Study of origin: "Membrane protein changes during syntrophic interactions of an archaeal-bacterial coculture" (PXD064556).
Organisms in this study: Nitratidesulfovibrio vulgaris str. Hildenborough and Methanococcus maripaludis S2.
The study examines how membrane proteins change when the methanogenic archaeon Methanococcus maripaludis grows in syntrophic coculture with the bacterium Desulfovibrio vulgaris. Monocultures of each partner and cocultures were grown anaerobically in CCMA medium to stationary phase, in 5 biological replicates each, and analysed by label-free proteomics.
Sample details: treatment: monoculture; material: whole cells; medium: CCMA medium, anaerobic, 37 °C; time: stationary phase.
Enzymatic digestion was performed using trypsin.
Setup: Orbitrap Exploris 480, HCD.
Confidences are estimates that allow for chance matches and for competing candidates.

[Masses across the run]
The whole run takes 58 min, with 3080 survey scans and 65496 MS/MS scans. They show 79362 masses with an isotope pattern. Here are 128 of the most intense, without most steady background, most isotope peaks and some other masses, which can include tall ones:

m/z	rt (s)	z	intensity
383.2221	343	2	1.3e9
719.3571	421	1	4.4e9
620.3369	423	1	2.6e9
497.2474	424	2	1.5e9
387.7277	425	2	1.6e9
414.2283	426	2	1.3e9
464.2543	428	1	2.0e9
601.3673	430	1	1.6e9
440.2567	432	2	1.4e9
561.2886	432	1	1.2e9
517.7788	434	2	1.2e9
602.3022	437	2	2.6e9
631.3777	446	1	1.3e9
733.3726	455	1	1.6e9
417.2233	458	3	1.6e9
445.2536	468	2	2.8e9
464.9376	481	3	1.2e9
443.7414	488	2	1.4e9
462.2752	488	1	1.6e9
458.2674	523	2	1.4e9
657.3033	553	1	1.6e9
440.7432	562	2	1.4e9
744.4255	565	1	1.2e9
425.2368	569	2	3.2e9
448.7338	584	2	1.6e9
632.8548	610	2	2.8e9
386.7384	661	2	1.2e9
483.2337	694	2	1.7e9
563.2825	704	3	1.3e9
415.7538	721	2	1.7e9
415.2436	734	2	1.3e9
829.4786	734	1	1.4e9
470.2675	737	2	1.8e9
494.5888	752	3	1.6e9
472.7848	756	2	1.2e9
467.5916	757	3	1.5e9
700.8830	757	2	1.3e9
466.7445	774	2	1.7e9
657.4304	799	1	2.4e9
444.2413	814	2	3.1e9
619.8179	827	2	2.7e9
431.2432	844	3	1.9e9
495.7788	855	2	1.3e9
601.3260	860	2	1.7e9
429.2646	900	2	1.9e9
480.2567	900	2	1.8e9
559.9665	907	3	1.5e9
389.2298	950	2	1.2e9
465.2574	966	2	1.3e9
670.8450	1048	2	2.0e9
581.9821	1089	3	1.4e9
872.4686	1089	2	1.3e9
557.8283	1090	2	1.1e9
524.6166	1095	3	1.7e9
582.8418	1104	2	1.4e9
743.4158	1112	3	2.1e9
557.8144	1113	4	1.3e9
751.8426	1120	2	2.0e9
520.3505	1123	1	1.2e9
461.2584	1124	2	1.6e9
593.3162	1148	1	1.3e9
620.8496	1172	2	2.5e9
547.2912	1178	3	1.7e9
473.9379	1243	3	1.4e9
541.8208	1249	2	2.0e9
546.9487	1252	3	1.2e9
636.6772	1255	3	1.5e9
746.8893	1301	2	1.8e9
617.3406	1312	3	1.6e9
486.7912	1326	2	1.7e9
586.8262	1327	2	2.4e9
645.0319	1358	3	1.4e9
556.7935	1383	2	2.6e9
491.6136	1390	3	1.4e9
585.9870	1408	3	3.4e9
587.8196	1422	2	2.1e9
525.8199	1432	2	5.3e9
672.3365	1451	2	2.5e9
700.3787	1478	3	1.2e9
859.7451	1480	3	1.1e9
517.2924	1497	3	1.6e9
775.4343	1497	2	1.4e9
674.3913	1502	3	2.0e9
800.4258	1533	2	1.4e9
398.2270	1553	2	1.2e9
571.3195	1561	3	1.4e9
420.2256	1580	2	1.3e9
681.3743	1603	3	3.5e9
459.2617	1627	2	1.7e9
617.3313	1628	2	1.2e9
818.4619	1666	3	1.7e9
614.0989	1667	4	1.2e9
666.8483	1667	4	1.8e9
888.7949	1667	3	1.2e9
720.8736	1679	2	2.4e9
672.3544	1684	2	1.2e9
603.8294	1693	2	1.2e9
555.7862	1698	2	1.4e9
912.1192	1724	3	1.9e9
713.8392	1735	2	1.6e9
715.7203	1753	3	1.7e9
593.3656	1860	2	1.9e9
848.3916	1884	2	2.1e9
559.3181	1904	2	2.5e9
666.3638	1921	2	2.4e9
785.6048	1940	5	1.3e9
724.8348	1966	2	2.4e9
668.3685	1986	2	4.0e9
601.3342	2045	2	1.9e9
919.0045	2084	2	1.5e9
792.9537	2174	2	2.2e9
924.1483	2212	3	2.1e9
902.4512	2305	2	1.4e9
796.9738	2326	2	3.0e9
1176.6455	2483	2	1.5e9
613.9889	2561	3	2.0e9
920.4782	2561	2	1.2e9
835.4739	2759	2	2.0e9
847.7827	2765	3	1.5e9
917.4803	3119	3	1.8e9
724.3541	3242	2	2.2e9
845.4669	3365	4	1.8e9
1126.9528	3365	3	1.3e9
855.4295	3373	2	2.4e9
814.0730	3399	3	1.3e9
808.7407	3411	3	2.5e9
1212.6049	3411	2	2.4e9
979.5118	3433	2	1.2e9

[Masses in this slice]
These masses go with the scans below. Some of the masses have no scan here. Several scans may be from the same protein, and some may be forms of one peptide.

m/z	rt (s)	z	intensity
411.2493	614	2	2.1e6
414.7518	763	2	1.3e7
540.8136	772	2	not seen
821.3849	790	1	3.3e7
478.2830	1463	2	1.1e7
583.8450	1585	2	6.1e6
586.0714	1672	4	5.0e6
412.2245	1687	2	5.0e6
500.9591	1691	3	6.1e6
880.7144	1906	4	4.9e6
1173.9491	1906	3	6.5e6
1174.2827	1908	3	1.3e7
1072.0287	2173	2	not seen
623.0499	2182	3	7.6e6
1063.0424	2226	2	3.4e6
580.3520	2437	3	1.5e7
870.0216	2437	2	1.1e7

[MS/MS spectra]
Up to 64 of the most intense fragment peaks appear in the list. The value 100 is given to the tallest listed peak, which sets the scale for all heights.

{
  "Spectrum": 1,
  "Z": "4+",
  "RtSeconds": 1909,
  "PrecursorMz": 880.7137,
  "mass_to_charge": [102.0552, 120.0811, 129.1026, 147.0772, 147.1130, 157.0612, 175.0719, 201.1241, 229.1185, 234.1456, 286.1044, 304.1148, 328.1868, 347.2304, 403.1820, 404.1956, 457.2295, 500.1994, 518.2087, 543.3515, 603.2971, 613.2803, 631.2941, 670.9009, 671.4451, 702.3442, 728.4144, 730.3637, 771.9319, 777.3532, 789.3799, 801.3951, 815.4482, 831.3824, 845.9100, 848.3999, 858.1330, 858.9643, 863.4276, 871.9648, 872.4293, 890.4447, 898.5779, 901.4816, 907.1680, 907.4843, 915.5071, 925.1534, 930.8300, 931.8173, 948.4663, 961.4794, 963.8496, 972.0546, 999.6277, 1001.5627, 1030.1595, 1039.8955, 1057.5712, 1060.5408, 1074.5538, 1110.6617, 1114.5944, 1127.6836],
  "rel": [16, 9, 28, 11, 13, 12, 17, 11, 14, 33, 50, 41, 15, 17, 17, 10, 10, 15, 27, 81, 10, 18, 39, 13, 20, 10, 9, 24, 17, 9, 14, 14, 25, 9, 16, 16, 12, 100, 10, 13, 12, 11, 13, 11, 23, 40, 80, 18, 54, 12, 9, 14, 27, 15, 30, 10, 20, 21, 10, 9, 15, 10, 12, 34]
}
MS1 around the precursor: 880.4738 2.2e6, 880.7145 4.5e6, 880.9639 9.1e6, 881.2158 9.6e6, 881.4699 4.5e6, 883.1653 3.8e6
Fragment matches: imm(E) = 102.0552 | imm(F) = 120.0811 | y1-H2O = 129.1026 | a2 = 147.0772 | y1 = 147.1130 | b2-H2O = 157.0612 | b2 = 175.0719 | int IS = 201.1241 | int EV = 229.1185 | y2 = 234.1456 | b3-H2O = 286.1044 | b3 = 304.1148 | int VDL = 328.1868 | y3 = 347.2304 | b4 = 403.1820 | int EVDL = 457.2295 | b5-H2O = 500.1994 | b5 = 518.2087 | y5 = 543.3515 | a6 = 603.2971 | b6-H2O = 613.2803 | b6 = 631.2941 | y12 2+ = 670.9009 | y6 = 671.4451 | y13 2+ = 728.4144 | b7 = 730.3637 | y14 2+ = 771.9319 | b15 2+ = 789.3799 | b8 = 801.3951 | y15 2+ = 815.4482 | b16 2+ = 845.9100 | y24 3+ = 858.1330 | y16 2+ = 858.9643 | y8 = 898.5779 | y17 2+ = 915.5071 | y26 3+ = 930.8300 | b9 = 948.4663 | y27 3+ = 963.8496 | y18 2+ = 972.0546 | y9 = 999.6277 | y29 3+ = 1039.8955 | y20 2+ = 1057.5712 | y10-NH3 = 1110.6617 | y21 2+ = 1114.5944 | y10 = 1127.6836
Best match: SSEVDLVAFTDKNGNIISSSDNVQTNLKPVISK (0.99)
Protein: Methyl-accepting chemotaxis protein (MMP0487, Q6LZY6)

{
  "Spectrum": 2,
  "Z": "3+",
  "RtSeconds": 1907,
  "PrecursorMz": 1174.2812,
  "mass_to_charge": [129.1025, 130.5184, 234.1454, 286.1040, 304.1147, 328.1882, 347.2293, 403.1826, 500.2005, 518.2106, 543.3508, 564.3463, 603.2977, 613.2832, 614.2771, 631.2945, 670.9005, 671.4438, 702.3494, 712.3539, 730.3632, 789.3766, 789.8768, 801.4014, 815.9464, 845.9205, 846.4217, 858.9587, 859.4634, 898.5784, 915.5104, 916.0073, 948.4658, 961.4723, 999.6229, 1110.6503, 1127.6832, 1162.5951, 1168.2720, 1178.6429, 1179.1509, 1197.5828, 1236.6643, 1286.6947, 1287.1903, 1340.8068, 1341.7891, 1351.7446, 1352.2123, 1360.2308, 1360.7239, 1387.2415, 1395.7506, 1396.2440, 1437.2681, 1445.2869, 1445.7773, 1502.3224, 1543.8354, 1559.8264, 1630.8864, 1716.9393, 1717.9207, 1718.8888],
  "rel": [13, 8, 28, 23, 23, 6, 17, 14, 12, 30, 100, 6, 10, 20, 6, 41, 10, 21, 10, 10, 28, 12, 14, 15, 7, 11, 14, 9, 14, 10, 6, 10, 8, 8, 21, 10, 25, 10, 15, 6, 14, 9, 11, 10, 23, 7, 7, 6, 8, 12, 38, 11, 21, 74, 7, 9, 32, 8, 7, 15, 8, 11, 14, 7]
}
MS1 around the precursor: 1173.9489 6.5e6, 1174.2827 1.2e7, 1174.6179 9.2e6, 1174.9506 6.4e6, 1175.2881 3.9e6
Compared with scan 1, the neutral mass is about 1.00 Da heavier. Recurring here: scan 1's b16 2+, y2, y3, y5, y6, y8, y9 and y10. Moved by the same mass, divided by the ion's charge: scan 1's y15 2+ to 815.9464, y16 2+ to 859.4634, y17 2+ to 916.0073.
Fragment matches: y1-H2O = 129.1025 | y2 = 234.1454 | b3-H2O = 286.1040 | b3 = 304.1147 | int VDL = 328.1882 | y3 = 347.2293 | b4 = 403.1826 | b5-H2O = 500.2005 | b5 = 518.2106 | y5 = 543.3508 | y10 2+ = 564.3463 | a6 = 603.2977 | b6-H2O = 613.2832 | b6 = 631.2945 | y6 = 671.4438 | b7-H2O = 712.3539 | b7 = 730.3632 | b15 2+ = 789.3766 | b15 2+ isotope = 789.8768 | b8 = 801.4014 | y15 2+ = 815.9464 | b16 2+ = 845.9205 | b16 2+ isotope = 846.4217 | y16 2+ = 859.4634 | y8 = 898.5784 | y17 2+ = 916.0073 | b9 = 948.4658 | y9 = 999.6229 | y10-NH3 = 1110.6503 | y10 = 1127.6832 | prec-H2O 3+ = 1168.2720 | y22 2+ = 1179.1509 | b23 2+ = 1197.5828 | y23 2+ = 1236.6643 | y24 2+ = 1287.1903 | y12 = 1341.7891 | y25-NH3 2+ = 1352.2123 | y25 2+ = 1360.7239 | y26-H2O 2+ = 1387.2415 | y26 2+ = 1396.2440 | y27-NH3 2+ = 1437.2681 | y27 2+ = 1445.7773 | y28 2+ = 1502.3224 | y14 = 1543.8354 | y29 2+ = 1559.8264 | y15 = 1630.8864 | y16 = 1717.9207
Best match: SSEVDLVAFTDKNGNIISSSDN(deam)VQTNLKPVISK (0.60) or SSEVDLVAFTDKN(deam)GNIISSSDNVQTNLKPVISK (0.10) or anything else (0.30)
Protein: Methyl-accepting chemotaxis protein (MMP0487, Q6LZY6), if the peptide is right

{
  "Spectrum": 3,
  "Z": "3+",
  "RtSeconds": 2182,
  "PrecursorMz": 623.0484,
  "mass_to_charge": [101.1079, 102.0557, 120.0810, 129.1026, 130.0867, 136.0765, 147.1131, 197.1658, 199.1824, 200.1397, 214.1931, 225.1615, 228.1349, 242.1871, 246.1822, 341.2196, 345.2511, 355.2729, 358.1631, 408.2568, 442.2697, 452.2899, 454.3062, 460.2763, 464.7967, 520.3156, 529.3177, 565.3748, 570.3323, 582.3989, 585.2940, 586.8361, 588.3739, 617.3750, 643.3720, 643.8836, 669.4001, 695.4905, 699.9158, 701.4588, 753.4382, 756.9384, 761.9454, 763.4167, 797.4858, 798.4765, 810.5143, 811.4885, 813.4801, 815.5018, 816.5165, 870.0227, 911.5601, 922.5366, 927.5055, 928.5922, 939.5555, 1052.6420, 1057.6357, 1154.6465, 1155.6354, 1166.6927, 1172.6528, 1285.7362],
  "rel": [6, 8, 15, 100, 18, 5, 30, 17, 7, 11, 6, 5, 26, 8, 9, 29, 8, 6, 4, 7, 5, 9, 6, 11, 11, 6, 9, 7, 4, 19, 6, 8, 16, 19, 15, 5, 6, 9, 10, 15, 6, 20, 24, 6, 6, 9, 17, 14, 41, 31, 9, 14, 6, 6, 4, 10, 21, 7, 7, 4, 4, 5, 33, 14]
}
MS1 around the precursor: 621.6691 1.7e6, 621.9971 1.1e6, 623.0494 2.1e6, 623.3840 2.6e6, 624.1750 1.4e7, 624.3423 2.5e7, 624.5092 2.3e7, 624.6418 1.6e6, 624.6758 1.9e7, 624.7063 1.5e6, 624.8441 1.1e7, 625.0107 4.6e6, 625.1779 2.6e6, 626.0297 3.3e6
Fragment matches: a1 = 101.1079 | imm(E) = 102.0557 | y1-H2O = 129.1026 | y1-NH3 = 130.0867 | y1 = 147.1131 | int IN-CO = 200.1397 | a2 = 214.1931 | b2-NH3 = 225.1615 | int IN = 228.1349 | b2 = 242.1871 | y2 = 246.1822 | int IIN = 341.2196 | y3 = 345.2511 | b3 = 355.2729 | int IDE = 358.1631 | y7 2+ = 408.2568 | y4-H2O = 442.2697 | b4-NH3 = 452.2899 | int IINL = 454.3062 | y4 = 460.2763 | y8 2+ = 464.7967 | y9-H2O 2+ = 520.3156 | y9 2+ = 529.3177 | b5-NH3 = 565.3748 | b5 = 582.3989 | y10 2+ = 586.8361 | y5 = 588.3739 | prec-NH3 3+ = 617.3750 | y11 2+ = 643.3720 | b6 = 695.4905 | y12 2+ = 699.9158 | y6 = 701.4588 | b13-NH3 2+ = 753.4382 | y13 2+ = 756.9384 | b13 2+ = 761.9454 | y7-H2O = 797.4858 | y7-NH3 = 798.4765 | b7 = 810.5143 | b14 2+ = 811.4885 | y14 2+ = 813.4801 | y7 = 815.5018 | y15 2+ = 870.0227 | y8-NH3 = 911.5601 | b8-NH3 = 922.5366 | y8 = 928.5922 | b8 = 939.5555 | b9 = 1052.6420 | y9 = 1057.6357 | y10-H2O = 1154.6465 | y10-NH3 = 1155.6354 | b10 = 1166.6927 | y10 = 1172.6528 | y11 = 1285.7362
Best match: KIINLIDELNLKDVVK (0.99)
Protein: Glycosyl transferase, group 1 (MMP0356, Q6M0B5)

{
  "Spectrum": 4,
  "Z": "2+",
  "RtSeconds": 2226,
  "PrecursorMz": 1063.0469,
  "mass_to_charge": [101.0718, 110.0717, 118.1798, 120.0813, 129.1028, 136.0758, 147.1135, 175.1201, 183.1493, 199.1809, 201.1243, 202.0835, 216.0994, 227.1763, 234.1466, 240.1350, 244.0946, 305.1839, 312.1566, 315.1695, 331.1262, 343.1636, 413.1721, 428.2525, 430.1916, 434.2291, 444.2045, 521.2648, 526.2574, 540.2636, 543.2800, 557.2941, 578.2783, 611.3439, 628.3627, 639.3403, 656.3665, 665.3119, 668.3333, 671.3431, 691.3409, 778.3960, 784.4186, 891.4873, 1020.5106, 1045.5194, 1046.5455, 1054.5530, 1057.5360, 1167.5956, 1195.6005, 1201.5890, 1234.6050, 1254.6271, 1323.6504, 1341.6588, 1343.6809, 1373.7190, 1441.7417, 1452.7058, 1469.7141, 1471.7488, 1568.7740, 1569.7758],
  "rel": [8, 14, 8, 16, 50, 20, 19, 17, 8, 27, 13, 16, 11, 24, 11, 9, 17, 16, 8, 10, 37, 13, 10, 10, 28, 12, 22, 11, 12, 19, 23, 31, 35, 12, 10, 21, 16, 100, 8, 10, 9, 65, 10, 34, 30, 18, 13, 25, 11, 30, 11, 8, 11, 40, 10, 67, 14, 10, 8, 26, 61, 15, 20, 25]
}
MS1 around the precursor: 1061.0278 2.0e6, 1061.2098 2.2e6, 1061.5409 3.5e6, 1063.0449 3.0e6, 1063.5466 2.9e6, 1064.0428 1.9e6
Fragment matches: imm(Q) = 101.0718 | imm(F) = 120.0813 | y1-H2O = 129.1028 | y1 = 147.1135 | a2 = 199.1809 | int LS = 201.1243 | int SN = 202.0835 | int QS = 216.0994 | b2 = 227.1763 | y2 = 234.1466 | int NE = 244.0946 | y3 = 305.1839 | int LSN = 315.1695 | int SNE = 331.1262 | int NEV = 343.1636 | b4 = 428.2525 | y4 = 434.2291 | y5 = 521.2648 | b5-NH3 = 540.2636 | b5 = 557.2941 | y6 = 578.2783 | b6-NH3 = 639.3403 | b6 = 656.3665 | y7 = 665.3119 | y13 2+ = 671.3431 | y8 = 778.3960 | b7 = 784.4186 | y9 = 891.4873 | y10 = 1020.5106 | y11 = 1167.5956 | b11 = 1234.6050 | y12 = 1254.6271 | y13-H2O = 1323.6504 | y13 = 1341.6588 | y14-NH3 = 1452.7058 | y14 = 1469.7141 | y15 = 1568.7740 | y15 isotope = 1569.7758
Best match: LLSNEVQSSFEIISGSEASK (0.99)
Protein: Methyl-accepting chemotaxis protein (MMP0487, Q6LZY6)

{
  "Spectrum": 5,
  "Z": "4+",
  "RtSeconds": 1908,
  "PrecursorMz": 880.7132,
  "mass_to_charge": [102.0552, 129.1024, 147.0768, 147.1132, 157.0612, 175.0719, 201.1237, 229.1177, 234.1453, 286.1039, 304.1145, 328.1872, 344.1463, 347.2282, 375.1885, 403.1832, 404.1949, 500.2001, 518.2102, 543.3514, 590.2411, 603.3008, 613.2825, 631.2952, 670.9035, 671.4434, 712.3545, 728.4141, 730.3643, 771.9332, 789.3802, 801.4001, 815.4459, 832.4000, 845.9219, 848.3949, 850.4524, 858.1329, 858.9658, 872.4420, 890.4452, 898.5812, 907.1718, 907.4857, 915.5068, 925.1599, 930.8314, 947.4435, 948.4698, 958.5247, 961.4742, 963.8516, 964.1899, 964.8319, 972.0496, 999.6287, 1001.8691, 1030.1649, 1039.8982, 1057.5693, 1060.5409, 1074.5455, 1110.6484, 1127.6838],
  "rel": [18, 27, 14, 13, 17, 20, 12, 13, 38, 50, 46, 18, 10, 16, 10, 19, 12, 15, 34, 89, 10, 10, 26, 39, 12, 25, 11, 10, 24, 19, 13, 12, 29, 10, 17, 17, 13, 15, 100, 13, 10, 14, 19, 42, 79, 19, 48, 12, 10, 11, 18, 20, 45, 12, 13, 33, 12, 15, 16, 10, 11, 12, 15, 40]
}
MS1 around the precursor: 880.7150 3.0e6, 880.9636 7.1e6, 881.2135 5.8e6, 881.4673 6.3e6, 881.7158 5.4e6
The same precursor as scan 1 and at about the same time. Shared peaks include that scan's y16 2+, y17 2+, y18 2+, y20 2+, y24 3+, y26 3+, y27 3+ and y29 3+.
Fragment matches: imm(E) = 102.0552 | y1-H2O = 129.1024 | a2 = 147.0768 | y1 = 147.1132 | b2-H2O = 157.0612 | b2 = 175.0719 | int IS = 201.1237 | int EV = 229.1177 | y2 = 234.1453 | b3-H2O = 286.1039 | b3 = 304.1145 | int VDL = 328.1872 | int EVD = 344.1463 | y3 = 347.2282 | a4 = 375.1885 | b4 = 403.1832 | b5-H2O = 500.2001 | b5 = 518.2102 | y5 = 543.3514 | a6 = 603.3008 | b6-H2O = 613.2825 | b6 = 631.2952 | y12 2+ = 670.9035 | y6 = 671.4434 | b7-H2O = 712.3545 | y13 2+ = 728.4141 | b7 = 730.3643 | y14 2+ = 771.9332 | b15 2+ = 789.3802 | b8 = 801.4001 | y15 2+ = 815.4459 | b16 2+ = 845.9219 | y16-NH3 2+ = 850.4524 | y24 3+ = 858.1329 | y16 2+ = 858.9658 | y8 = 898.5812 | y17 2+ = 915.5068 | y26 3+ = 930.8314 | b9 = 948.4698 | y27 3+ = 963.8516 | y27 3+ isotope = 964.1899 | y18 2+ = 972.0496 | y9 = 999.6287 | y29 3+ = 1039.8982 | y20 2+ = 1057.5693 | y10-NH3 = 1110.6484 | y10 = 1127.6838
Best match: SSEVDLVAFTDKNGNIISSSDNVQTNLKPVISK (0.99)
Protein: Methyl-accepting chemotaxis protein (MMP0487, Q6LZY6)

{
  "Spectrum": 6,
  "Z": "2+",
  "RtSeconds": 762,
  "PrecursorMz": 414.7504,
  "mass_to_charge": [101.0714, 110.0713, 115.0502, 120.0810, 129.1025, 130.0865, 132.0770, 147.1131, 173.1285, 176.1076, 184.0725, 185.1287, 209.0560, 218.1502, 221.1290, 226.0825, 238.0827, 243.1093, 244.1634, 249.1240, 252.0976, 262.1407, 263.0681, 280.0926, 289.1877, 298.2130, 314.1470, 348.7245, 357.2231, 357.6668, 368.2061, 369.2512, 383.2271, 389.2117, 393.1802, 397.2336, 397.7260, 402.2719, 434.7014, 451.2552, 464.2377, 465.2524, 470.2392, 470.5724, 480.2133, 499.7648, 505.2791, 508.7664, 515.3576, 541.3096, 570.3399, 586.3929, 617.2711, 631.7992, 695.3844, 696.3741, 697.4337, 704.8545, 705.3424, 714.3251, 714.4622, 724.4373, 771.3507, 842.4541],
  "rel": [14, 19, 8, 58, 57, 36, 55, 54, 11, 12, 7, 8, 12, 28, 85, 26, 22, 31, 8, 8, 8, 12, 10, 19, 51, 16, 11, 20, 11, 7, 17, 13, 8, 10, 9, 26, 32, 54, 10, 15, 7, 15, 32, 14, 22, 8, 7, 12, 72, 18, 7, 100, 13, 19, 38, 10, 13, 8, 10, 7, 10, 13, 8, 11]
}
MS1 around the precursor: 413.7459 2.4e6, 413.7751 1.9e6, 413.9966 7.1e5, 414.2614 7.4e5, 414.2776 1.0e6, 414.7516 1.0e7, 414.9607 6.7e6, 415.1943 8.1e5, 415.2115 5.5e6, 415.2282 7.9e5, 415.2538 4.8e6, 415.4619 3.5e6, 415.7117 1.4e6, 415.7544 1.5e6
Fragment matches: imm(Q) = 101.0714 | y1-H2O = 129.1025 | y1-NH3 = 130.0865 | y1 = 147.1131 | b2-NH3 = 226.0825 | b2 = 243.1093 | b4 = 470.2392 | y5 = 586.3929
Best match: NQLNLVK (0.75) or anything else (0.25)
Protein: Glycosyl transferase, group 1 (MMP0356, Q6M0B5), if the peptide is right
Likely co-fragmented peptide: TFTVRPSPGPHSMDK (4+, m/z 414.96): b2 = 249.1240 | y2 = 262.1407 | y3 = 393.1802 | y4 = 480.2133 | y5 = 617.2711 | y6 = 714.3251 | y7 = 771.3507

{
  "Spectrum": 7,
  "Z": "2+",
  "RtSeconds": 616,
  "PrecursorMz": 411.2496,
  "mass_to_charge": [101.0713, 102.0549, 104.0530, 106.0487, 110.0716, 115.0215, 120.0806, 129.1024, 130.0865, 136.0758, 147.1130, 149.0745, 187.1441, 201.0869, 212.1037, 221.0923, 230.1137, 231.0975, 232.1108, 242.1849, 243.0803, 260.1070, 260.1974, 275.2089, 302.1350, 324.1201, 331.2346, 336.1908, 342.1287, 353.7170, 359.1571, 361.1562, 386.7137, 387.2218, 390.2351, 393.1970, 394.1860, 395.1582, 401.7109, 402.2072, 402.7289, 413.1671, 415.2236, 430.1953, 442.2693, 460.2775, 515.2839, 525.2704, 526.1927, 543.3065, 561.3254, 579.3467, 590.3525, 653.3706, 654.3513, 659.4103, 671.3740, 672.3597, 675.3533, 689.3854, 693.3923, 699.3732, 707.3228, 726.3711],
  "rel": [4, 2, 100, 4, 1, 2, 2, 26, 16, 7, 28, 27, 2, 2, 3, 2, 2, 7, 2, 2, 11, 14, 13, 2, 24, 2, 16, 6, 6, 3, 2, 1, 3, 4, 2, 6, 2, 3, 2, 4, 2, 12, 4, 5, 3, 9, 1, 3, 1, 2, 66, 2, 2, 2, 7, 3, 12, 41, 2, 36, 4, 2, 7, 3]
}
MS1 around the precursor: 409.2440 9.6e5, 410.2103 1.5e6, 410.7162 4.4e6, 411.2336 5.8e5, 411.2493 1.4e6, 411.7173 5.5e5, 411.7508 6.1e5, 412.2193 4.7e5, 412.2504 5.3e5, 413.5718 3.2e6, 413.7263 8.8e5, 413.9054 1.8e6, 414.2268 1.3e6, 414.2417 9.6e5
Fragment matches: imm(F) = 120.0806 | y1-H2O = 129.1024 | y1-NH3 = 130.0865 | y1 = 147.1130 | prec-NH3 2+ = 402.7289 | y5 = 579.3467 | y6 = 693.3923
Best match: KNLATFK (0.40) or anything else (0.60)
Protein: Glycosyl transferase, group 1 (MMP0356, Q6M0B5), if the peptide is right
Likely co-fragmented peptide: MQTEALK (2+, m/z 410.72): b2 = 260.1070 | y2 = 260.1974 | y3 = 331.2346 | b3 = 361.1562 | y4 = 460.2775 | y5 = 561.3254 | y6 = 689.3854

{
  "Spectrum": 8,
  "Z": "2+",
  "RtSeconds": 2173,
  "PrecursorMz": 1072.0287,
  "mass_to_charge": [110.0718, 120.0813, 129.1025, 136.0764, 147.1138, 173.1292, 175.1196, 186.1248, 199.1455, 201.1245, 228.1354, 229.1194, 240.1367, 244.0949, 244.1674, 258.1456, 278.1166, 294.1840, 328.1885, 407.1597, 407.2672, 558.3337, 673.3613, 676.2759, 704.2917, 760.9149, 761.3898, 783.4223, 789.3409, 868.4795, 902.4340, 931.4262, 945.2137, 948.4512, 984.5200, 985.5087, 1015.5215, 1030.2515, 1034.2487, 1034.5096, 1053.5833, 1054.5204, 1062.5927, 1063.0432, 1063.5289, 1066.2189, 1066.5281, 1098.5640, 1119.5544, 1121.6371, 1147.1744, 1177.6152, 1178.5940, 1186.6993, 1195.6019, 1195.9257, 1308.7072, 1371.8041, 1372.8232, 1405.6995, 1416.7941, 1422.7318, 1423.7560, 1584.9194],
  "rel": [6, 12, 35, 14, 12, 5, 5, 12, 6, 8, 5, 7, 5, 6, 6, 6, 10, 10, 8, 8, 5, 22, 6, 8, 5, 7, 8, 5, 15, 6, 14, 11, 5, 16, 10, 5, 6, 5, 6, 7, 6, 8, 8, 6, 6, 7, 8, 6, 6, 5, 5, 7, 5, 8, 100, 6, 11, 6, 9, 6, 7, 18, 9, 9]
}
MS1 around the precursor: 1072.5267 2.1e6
Fragment matches: imm(F) = 120.0813 | y1-H2O = 129.1025 | imm(Y) = 136.0764 | y1 = 147.1138 | int TV-CO = 173.1292 | int TV = 201.1245 | int NI = 228.1354 | int NE = 244.0949 | b2 = 278.1166 | y2 = 294.1840 | b3 = 407.1597 | y3 = 407.2672 | b6-NH3 = 704.2917 | y13 2+ = 761.3898 | b8-NH3 = 931.4262 | b8 = 948.4512 | y8 = 984.5200 | prec-H2O 2+ = 1063.0432 | prec-NH3 2+ = 1063.5289 | y9 = 1098.5640 | y10-H2O = 1177.6152 | y10-NH3 = 1178.5940 | y10 = 1195.6019 | y11 = 1308.7072 | y12-NH3 = 1405.6995 | y12 = 1422.7318
Best match: YNENTVNIPNGYDEIIFK (0.99)
Protein: Glycosyl transferase, group 1 (MMP0356, Q6M0B5)

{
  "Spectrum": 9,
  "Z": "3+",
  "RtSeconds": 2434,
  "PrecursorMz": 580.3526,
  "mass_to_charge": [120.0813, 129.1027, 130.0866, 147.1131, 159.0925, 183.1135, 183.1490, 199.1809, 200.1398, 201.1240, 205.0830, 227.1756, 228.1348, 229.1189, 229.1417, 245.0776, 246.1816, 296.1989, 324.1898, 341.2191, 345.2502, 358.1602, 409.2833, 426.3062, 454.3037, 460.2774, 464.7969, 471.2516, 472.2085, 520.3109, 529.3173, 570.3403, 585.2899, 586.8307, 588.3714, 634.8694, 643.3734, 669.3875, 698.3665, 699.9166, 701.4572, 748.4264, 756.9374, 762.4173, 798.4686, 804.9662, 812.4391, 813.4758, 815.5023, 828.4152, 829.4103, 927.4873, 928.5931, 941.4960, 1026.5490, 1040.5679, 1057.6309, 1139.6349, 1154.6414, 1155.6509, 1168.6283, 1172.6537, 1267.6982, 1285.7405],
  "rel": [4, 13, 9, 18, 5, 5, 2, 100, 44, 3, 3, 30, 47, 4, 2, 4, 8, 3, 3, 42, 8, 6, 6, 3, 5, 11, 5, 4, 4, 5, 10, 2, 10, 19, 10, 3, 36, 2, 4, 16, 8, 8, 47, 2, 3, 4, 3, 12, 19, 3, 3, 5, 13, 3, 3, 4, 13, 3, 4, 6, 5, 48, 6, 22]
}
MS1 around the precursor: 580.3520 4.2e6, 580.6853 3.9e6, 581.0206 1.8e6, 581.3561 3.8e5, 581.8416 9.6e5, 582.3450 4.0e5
Compared with scan 3, the neutral mass is about 128.09 Da lighter. Recurring here: that scan's y9 2+, y10, y10 2+, y11, y11 2+, y12 2+, y13 2+ and y14 2+. Moved by the same mass: that scan's b5 to 454.3037 (b4 here).
Fragment matches: y1-H2O = 129.1027 | y1-NH3 = 130.0866 | y1 = 147.1131 | a2 = 199.1809 | int IN-CO = 200.1398 | int ID-CO = 201.1240 | b2 = 227.1756 | int IN = 228.1348 | int ID = 229.1189 | int DE = 245.0776 | y2 = 246.1816 | b3-NH3 = 324.1898 | b3 = 341.2191 | y3 = 345.2502 | int IDE = 358.1602 | a4 = 426.3062 | b4 = 454.3037 | y4 = 460.2774 | y8 2+ = 464.7969 | int DELN = 472.2085 | y9-H2O 2+ = 520.3109 | y9 2+ = 529.3173 | y10 2+ = 586.8307 | y5 = 588.3714 | y11 2+ = 643.3734 | y12 2+ = 699.9166 | y6 = 701.4572 | y13-NH3 2+ = 748.4264 | y13 2+ = 756.9374 | y7-NH3 = 798.4686 | y14-NH3 2+ = 804.9662 | y14 2+ = 813.4758 | y7 = 815.5023 | y8 = 928.5931 | y9 = 1057.6309 | y10-H2O = 1154.6414 | y10-H2O isotope = 1155.6509 | y10 = 1172.6537 | y11 = 1285.7405
Best match: IINLIDELNLKDVVK (0.99)
Protein: Glycosyl transferase, group 1 (MMP0356, Q6M0B5)

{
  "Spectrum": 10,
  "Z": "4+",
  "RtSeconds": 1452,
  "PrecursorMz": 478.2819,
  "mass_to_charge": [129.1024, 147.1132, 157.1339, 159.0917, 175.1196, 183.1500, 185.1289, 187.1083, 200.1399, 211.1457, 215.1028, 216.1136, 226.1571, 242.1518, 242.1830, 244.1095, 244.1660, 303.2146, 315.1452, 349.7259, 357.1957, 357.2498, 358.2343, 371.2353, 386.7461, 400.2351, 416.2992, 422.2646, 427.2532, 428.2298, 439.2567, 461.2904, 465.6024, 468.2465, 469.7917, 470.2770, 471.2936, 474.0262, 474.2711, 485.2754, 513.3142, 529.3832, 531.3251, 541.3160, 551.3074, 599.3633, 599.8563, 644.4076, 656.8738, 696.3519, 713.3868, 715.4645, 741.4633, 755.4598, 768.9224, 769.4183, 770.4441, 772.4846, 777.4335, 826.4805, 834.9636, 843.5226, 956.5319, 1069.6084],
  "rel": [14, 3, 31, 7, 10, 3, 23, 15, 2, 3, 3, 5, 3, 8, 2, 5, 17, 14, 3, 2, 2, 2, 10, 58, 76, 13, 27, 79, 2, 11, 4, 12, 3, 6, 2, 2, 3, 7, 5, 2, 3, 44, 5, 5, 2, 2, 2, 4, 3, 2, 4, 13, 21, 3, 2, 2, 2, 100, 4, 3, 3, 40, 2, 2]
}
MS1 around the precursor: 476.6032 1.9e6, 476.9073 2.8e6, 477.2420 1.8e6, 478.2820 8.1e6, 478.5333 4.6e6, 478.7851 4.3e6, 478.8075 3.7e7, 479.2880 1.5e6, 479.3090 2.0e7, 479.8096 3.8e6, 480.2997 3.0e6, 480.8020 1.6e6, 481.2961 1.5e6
Fragment matches: y1-H2O = 129.1024 | y1 = 147.1132 | y2-H2O = 226.1571 | b2 = 242.1830 | y2 = 244.1660 | b6 2+ = 357.1957 | y3 = 357.2498 | b3 = 371.2353 | b4-NH3 = 468.2465 | y4 = 471.2936 | prec-NH3 4+ = 474.0262 | b4 = 485.2754 | y10 2+ = 599.3633 | y11 2+ = 656.8738 | b6-NH3 = 696.3519 | b6 = 713.3868 | b13-NH3 2+ = 768.9224 | b13-NH3 2+ isotope = 769.4183 | y13 2+ = 770.4441 | b13 2+ = 777.4335 | y14 2+ = 834.9636 | y8 = 956.5319
Best match: KIENIDKIKEDLNIPK (0.99)
Protein: Glycosyl transferase, group 1 (MMP0356, Q6M0B5)
Likely co-fragmented peptide: LAGWILKR (2+, m/z 478.81): y1 = 175.1196 | b2 = 185.1289 | b3 = 242.1518 | y2 = 303.2146 | y3 = 416.2992 | b4 = 428.2298 | y4 = 529.3832 | b5 = 541.3160 | y5 = 715.4645 | y6 = 772.4846 | y7 = 843.5226

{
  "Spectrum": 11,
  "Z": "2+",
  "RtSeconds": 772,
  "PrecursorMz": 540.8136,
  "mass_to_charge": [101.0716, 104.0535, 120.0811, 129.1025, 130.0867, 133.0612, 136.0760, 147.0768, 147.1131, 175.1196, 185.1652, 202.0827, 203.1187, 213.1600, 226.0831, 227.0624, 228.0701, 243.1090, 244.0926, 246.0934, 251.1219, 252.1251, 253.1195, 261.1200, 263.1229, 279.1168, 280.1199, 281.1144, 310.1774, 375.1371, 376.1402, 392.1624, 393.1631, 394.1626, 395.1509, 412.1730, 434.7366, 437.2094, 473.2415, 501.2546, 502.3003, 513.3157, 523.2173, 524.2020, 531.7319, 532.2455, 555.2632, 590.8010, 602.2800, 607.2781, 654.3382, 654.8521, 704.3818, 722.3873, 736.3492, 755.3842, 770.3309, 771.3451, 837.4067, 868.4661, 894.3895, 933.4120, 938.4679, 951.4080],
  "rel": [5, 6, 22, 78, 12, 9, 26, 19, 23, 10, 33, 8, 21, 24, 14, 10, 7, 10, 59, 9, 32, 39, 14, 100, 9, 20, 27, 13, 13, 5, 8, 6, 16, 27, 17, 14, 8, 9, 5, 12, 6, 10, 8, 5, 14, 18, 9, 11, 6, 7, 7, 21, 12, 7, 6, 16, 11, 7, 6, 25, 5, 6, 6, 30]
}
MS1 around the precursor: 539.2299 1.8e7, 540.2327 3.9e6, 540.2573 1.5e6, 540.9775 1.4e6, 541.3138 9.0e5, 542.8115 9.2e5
Fragment matches: y1 = 175.1196 | a2 = 185.1652 | b2 = 213.1600 | y7 2+ = 434.7366 | y4 = 555.2632 | y5 = 654.3382 | y6 = 755.3842 | y7 = 868.4661
Best match: VILTVHENR (0.90)
Protein: Glycosyl transferase, group 1 (MMP0356, Q6M0B5)

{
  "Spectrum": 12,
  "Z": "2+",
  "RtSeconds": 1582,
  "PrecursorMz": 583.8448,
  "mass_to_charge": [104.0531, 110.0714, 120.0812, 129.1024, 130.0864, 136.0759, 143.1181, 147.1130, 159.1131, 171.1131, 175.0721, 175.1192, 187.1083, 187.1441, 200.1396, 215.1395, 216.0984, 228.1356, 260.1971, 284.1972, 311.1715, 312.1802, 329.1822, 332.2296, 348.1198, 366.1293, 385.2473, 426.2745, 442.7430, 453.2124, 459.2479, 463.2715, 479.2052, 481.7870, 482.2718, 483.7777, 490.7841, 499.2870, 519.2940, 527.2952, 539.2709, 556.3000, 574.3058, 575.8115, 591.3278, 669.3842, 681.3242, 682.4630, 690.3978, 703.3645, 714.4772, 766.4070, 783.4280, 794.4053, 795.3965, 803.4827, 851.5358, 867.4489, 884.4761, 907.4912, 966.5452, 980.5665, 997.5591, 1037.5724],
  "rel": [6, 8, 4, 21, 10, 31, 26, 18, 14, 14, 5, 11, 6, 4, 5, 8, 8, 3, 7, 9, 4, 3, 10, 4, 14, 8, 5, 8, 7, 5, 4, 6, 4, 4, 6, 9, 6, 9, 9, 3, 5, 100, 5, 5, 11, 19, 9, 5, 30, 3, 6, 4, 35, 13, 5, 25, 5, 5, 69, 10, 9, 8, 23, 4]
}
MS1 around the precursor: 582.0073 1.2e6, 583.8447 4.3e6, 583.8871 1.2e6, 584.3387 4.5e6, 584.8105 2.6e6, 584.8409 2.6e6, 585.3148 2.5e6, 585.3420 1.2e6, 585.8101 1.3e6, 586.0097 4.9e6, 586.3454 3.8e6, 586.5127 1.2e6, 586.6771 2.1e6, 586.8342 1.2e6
Fragment matches: imm(H) = 110.0714 | y1-H2O = 129.1024 | y1-NH3 = 130.0864 | y1 = 147.1130 | a2 = 159.1131 | b2 = 187.1083 | y2 = 260.1971 | y7 2+ = 426.2745 | b4 = 453.2124 | y8-H2O 2+ = 481.7870 | b6 = 681.3242 | y6 = 714.4772 | a7 = 766.4070 | b7 = 794.4053 | y7 = 851.5358 | b8 = 907.4912
Best match: SVEHIDLLIK (0.99)
Protein: Glycosyl transferase, group 1 (MMP0356, Q6M0B5)

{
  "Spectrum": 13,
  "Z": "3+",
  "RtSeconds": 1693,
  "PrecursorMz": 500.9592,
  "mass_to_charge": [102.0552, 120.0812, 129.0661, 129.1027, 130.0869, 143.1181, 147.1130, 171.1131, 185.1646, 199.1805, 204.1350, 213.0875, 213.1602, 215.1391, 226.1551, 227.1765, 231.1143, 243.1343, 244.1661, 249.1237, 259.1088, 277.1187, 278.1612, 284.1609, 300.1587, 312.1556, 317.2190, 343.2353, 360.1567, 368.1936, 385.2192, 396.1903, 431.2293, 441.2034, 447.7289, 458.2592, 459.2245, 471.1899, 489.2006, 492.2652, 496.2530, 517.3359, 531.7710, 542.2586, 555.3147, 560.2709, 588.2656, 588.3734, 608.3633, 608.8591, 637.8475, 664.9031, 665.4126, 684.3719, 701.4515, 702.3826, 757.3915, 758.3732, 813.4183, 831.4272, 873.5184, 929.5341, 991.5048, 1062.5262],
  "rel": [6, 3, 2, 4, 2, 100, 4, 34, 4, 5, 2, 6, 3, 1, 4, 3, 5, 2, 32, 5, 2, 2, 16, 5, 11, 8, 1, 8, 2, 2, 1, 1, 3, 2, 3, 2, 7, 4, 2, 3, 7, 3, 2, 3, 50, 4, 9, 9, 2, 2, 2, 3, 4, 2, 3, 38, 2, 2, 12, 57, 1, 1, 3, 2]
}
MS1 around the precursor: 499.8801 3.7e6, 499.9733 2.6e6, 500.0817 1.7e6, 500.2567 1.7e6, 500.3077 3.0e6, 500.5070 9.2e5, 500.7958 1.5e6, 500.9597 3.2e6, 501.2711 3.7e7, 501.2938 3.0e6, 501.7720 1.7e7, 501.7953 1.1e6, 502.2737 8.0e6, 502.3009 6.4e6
Fragment matches: imm(F) = 120.0812 | y1-H2O = 129.1027 | y1-NH3 = 130.0869 | y1 = 147.1130 | a2 = 199.1805 | b2 = 227.1765 | y7 2+ = 447.7289 | y8 2+ = 496.2530 | y9 2+ = 531.7710 | y11 2+ = 637.8475 | y6 = 757.3915 | y8 = 991.5048 | y9 = 1062.5262
Best match: ILVIAPHYNSFVK (0.90)
Protein: Glycosyl transferase, group 1 (MMP0356, Q6M0B5)
Likely co-fragmented peptide: GIEFPDVPK (2+, m/z 501.27): b2 = 171.1131 | y2 = 244.1661 | y3 = 343.2353 | y4 = 458.2592 | y5 = 555.3147 | y6 = 702.3826 | b7 = 758.3732 | y7 = 831.4272

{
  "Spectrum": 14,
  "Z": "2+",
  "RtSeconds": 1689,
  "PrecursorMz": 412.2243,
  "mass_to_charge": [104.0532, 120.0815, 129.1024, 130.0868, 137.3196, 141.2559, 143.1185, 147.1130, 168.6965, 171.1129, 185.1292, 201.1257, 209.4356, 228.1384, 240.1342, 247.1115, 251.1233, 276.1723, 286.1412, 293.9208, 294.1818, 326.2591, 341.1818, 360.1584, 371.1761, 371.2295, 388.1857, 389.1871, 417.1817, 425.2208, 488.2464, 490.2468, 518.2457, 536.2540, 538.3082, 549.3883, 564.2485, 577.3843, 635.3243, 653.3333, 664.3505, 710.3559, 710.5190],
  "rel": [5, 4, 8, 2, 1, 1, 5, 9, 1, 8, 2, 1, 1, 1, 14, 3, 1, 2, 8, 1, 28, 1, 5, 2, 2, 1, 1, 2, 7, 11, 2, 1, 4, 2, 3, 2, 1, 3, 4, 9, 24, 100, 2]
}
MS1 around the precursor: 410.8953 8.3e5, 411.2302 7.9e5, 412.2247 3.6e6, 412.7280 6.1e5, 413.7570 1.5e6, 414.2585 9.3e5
Fragment matches: imm(M) = 104.0532 | imm(F) = 120.0815 | y1-H2O = 129.1024 | y1-NH3 = 130.0868 | a2 = 143.1185 | y1 = 147.1130 | b2 = 171.1129 | y2-H2O = 276.1723 | b3 = 286.1412 | y2 = 294.1818 | int DML = 360.1584 | a4 = 389.1871 | b4 = 417.1817 | y4 = 538.3082 | y5-H2O = 635.3243 | y5 = 653.3333 | y6 = 710.3559
Best match: LGDMLFK (0.99)
Protein: Glycosyl transferase, group 1 (MMP0356, Q6M0B5)

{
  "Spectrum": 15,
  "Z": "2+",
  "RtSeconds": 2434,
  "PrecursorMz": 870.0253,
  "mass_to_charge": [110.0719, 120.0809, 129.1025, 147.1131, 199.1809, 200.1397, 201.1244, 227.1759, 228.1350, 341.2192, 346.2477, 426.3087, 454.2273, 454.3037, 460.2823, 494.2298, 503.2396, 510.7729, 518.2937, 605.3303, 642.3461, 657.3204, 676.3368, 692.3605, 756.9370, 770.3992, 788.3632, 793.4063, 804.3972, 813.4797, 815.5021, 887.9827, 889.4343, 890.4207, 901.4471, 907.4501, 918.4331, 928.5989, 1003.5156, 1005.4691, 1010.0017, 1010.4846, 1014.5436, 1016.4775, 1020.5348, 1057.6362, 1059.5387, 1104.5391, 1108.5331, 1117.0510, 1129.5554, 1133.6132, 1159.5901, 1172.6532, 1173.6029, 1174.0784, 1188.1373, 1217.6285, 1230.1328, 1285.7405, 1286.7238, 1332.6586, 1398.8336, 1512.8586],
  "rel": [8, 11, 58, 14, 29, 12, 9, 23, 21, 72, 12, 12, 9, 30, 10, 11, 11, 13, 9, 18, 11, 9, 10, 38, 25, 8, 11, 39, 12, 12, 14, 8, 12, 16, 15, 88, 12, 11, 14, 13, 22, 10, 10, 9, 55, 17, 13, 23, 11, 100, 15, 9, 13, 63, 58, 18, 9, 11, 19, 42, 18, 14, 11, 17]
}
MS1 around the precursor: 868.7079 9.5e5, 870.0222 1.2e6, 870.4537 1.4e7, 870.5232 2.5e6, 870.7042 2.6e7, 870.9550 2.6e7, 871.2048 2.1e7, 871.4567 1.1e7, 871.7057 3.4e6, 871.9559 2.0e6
The same neutral mass as scan 9, at another charge and at about the same time. Shared peaks include that scan's y1, y4, y7, y9, y10, y11, y13 2+ and y14 2+.
Fragment matches: y1-H2O = 129.1025 | y1 = 147.1131 | a2 = 199.1809 | b2 = 227.1759 | b3 = 341.2192 | a4 = 426.3087 | b4 = 454.3037 | y4 = 460.2823 | y13 2+ = 756.9370 | y14 2+ = 813.4797 | y7 = 815.5021 | y9 = 1057.6362 | y10 = 1172.6532 | y11 = 1285.7405 | y12 = 1398.8336 | y13 = 1512.8586
Best match: IINLIDELNLKDVVK (0.99)
Protein: Glycosyl transferase, group 1 (MMP0356, Q6M0B5)
Likely co-fragmented peptide: KISESMQNSVLDLMQKGEVDLIINTSSGDKAK (4+, m/z 870.46): y3 = 346.2477 | y5 = 518.2937 | y6 = 605.3303 | b6 = 676.3368 | y7 = 692.3605 | y8 = 793.4063 | b7 = 804.3972 | y9 = 907.4501 | b8 = 918.4331 | b9 = 1005.4691 | y10 = 1020.5348 | b10 = 1104.5391 | y11 = 1133.6132 | b11 = 1217.6285 | b12 = 1332.6586

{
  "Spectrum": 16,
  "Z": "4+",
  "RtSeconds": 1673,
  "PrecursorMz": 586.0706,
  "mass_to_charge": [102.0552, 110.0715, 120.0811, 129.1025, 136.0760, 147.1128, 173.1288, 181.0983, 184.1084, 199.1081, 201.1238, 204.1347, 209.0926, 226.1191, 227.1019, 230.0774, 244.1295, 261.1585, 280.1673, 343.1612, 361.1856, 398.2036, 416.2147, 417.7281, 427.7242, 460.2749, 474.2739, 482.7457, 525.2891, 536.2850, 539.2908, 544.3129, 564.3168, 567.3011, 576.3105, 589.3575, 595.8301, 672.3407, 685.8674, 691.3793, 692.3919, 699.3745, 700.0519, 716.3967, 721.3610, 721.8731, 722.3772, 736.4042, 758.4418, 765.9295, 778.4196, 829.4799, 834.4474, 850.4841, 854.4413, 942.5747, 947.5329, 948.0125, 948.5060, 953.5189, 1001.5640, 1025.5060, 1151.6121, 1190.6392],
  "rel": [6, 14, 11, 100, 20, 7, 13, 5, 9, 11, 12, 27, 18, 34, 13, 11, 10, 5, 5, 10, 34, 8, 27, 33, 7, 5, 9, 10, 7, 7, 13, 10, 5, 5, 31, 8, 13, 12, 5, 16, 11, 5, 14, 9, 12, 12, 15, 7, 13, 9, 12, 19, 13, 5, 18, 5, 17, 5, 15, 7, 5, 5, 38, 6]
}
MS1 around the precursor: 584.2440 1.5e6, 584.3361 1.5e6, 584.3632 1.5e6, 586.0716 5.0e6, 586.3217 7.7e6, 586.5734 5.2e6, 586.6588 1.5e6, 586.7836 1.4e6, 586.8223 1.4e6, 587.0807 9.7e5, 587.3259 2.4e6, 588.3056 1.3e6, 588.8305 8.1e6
Fragment matches: imm(H) = 110.0715 | imm(F) = 120.0811 | y1-H2O = 129.1025 | imm(Y) = 136.0760 | y1 = 147.1128 | int TV-CO = 173.1288 | int PT-H2O = 181.0983 | int PT = 199.1081 | int TV = 201.1238 | y2 = 204.1347 | b2-H2O = 226.1191 | b2-NH3 = 227.1019 | b2 = 244.1295 | y4-H2O = 398.2036 | y4 = 416.2147 | y7 2+ = 427.7242 | b9 2+ = 482.7457 | y19 4+ = 525.2891 | int YFKP = 536.2850 | b10 2+ = 539.2908 | y5 = 544.3129 | y10-H2O 2+ = 567.3011 | y10 2+ = 576.3105 | b11 2+ = 595.8301 | y6 = 691.3793 | y19 3+ = 700.0519 | int PTVYFK = 736.4042 | y7 = 854.4413 | y8 = 953.5189 | y10 = 1151.6121
Best match: DKPSNVSVHLIPTVYFKPDGK (0.99)
Protein: Glycosyl transferase, group 1 (MMP0356, Q6M0B5)

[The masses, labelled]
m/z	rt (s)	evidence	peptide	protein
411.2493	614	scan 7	KNLATFK (only a guess)	Glycosyl transferase, group 1 (Q6M0B5), if the peptide is right
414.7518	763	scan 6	NQLNLVK (uncertain)	Glycosyl transferase, group 1 (Q6M0B5), if the peptide is right
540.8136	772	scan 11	VILTVHENR	Glycosyl transferase, group 1 (Q6M0B5)
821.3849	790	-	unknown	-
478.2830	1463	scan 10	KIENIDKIKEDLNIPK	Glycosyl transferase, group 1 (Q6M0B5)
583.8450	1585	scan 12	SVEHIDLLIK	Glycosyl transferase, group 1 (Q6M0B5)
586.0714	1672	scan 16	DKPSNVSVHLIPTVYFKPDGK	Glycosyl transferase, group 1 (Q6M0B5)
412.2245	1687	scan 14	LGDMLFK	Glycosyl transferase, group 1 (Q6M0B5)
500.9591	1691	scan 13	ILVIAPHYNSFVK	Glycosyl transferase, group 1 (Q6M0B5)
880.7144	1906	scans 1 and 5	SSEVDLVAFTDKNGNIISSSDNVQTNLKPVISK	Methyl-accepting chemotaxis protein (Q6LZY6)
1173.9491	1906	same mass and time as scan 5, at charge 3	SSEVDLVAFTDKNGNIISSSDNVQTNLKPVISK	Methyl-accepting chemotaxis protein (Q6LZY6)
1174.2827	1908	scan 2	SSEVDLVAFTDKNGNIISSSDN(deam)VQTNLKPVISK (uncertain)	Methyl-accepting chemotaxis protein (Q6LZY6), if the peptide is right
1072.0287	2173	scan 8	YNENTVNIPNGYDEIIFK	Glycosyl transferase, group 1 (Q6M0B5)
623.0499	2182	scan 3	KIINLIDELNLKDVVK	Glycosyl transferase, group 1 (Q6M0B5)
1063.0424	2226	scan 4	LLSNEVQSSFEIISGSEASK	Methyl-accepting chemotaxis protein (Q6LZY6)
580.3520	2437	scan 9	IINLIDELNLKDVVK	Glycosyl transferase, group 1 (Q6M0B5)
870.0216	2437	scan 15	IINLIDELNLKDVVK	Glycosyl transferase, group 1 (Q6M0B5)

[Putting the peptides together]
- Scans 1, 4 and 5: 2 peptides of Methyl-accepting chemotaxis protein (MMP0487, Q6LZY6). These scans cover residues 100-152 of its 729 residues. Scan 2 may belong here too.
- Scans 3, 8, 9, 10, 11, 12, 13, 14, 15 and 16: 9 peptides of Glycosyl transferase, group 1 (MMP0356, Q6M0B5). These scans cover residues 6-18, 27-36, 68-88, 92-98, 137-145, 183-216 and 265-280 of its 394 residues. Scans 6 and 7 may belong here too.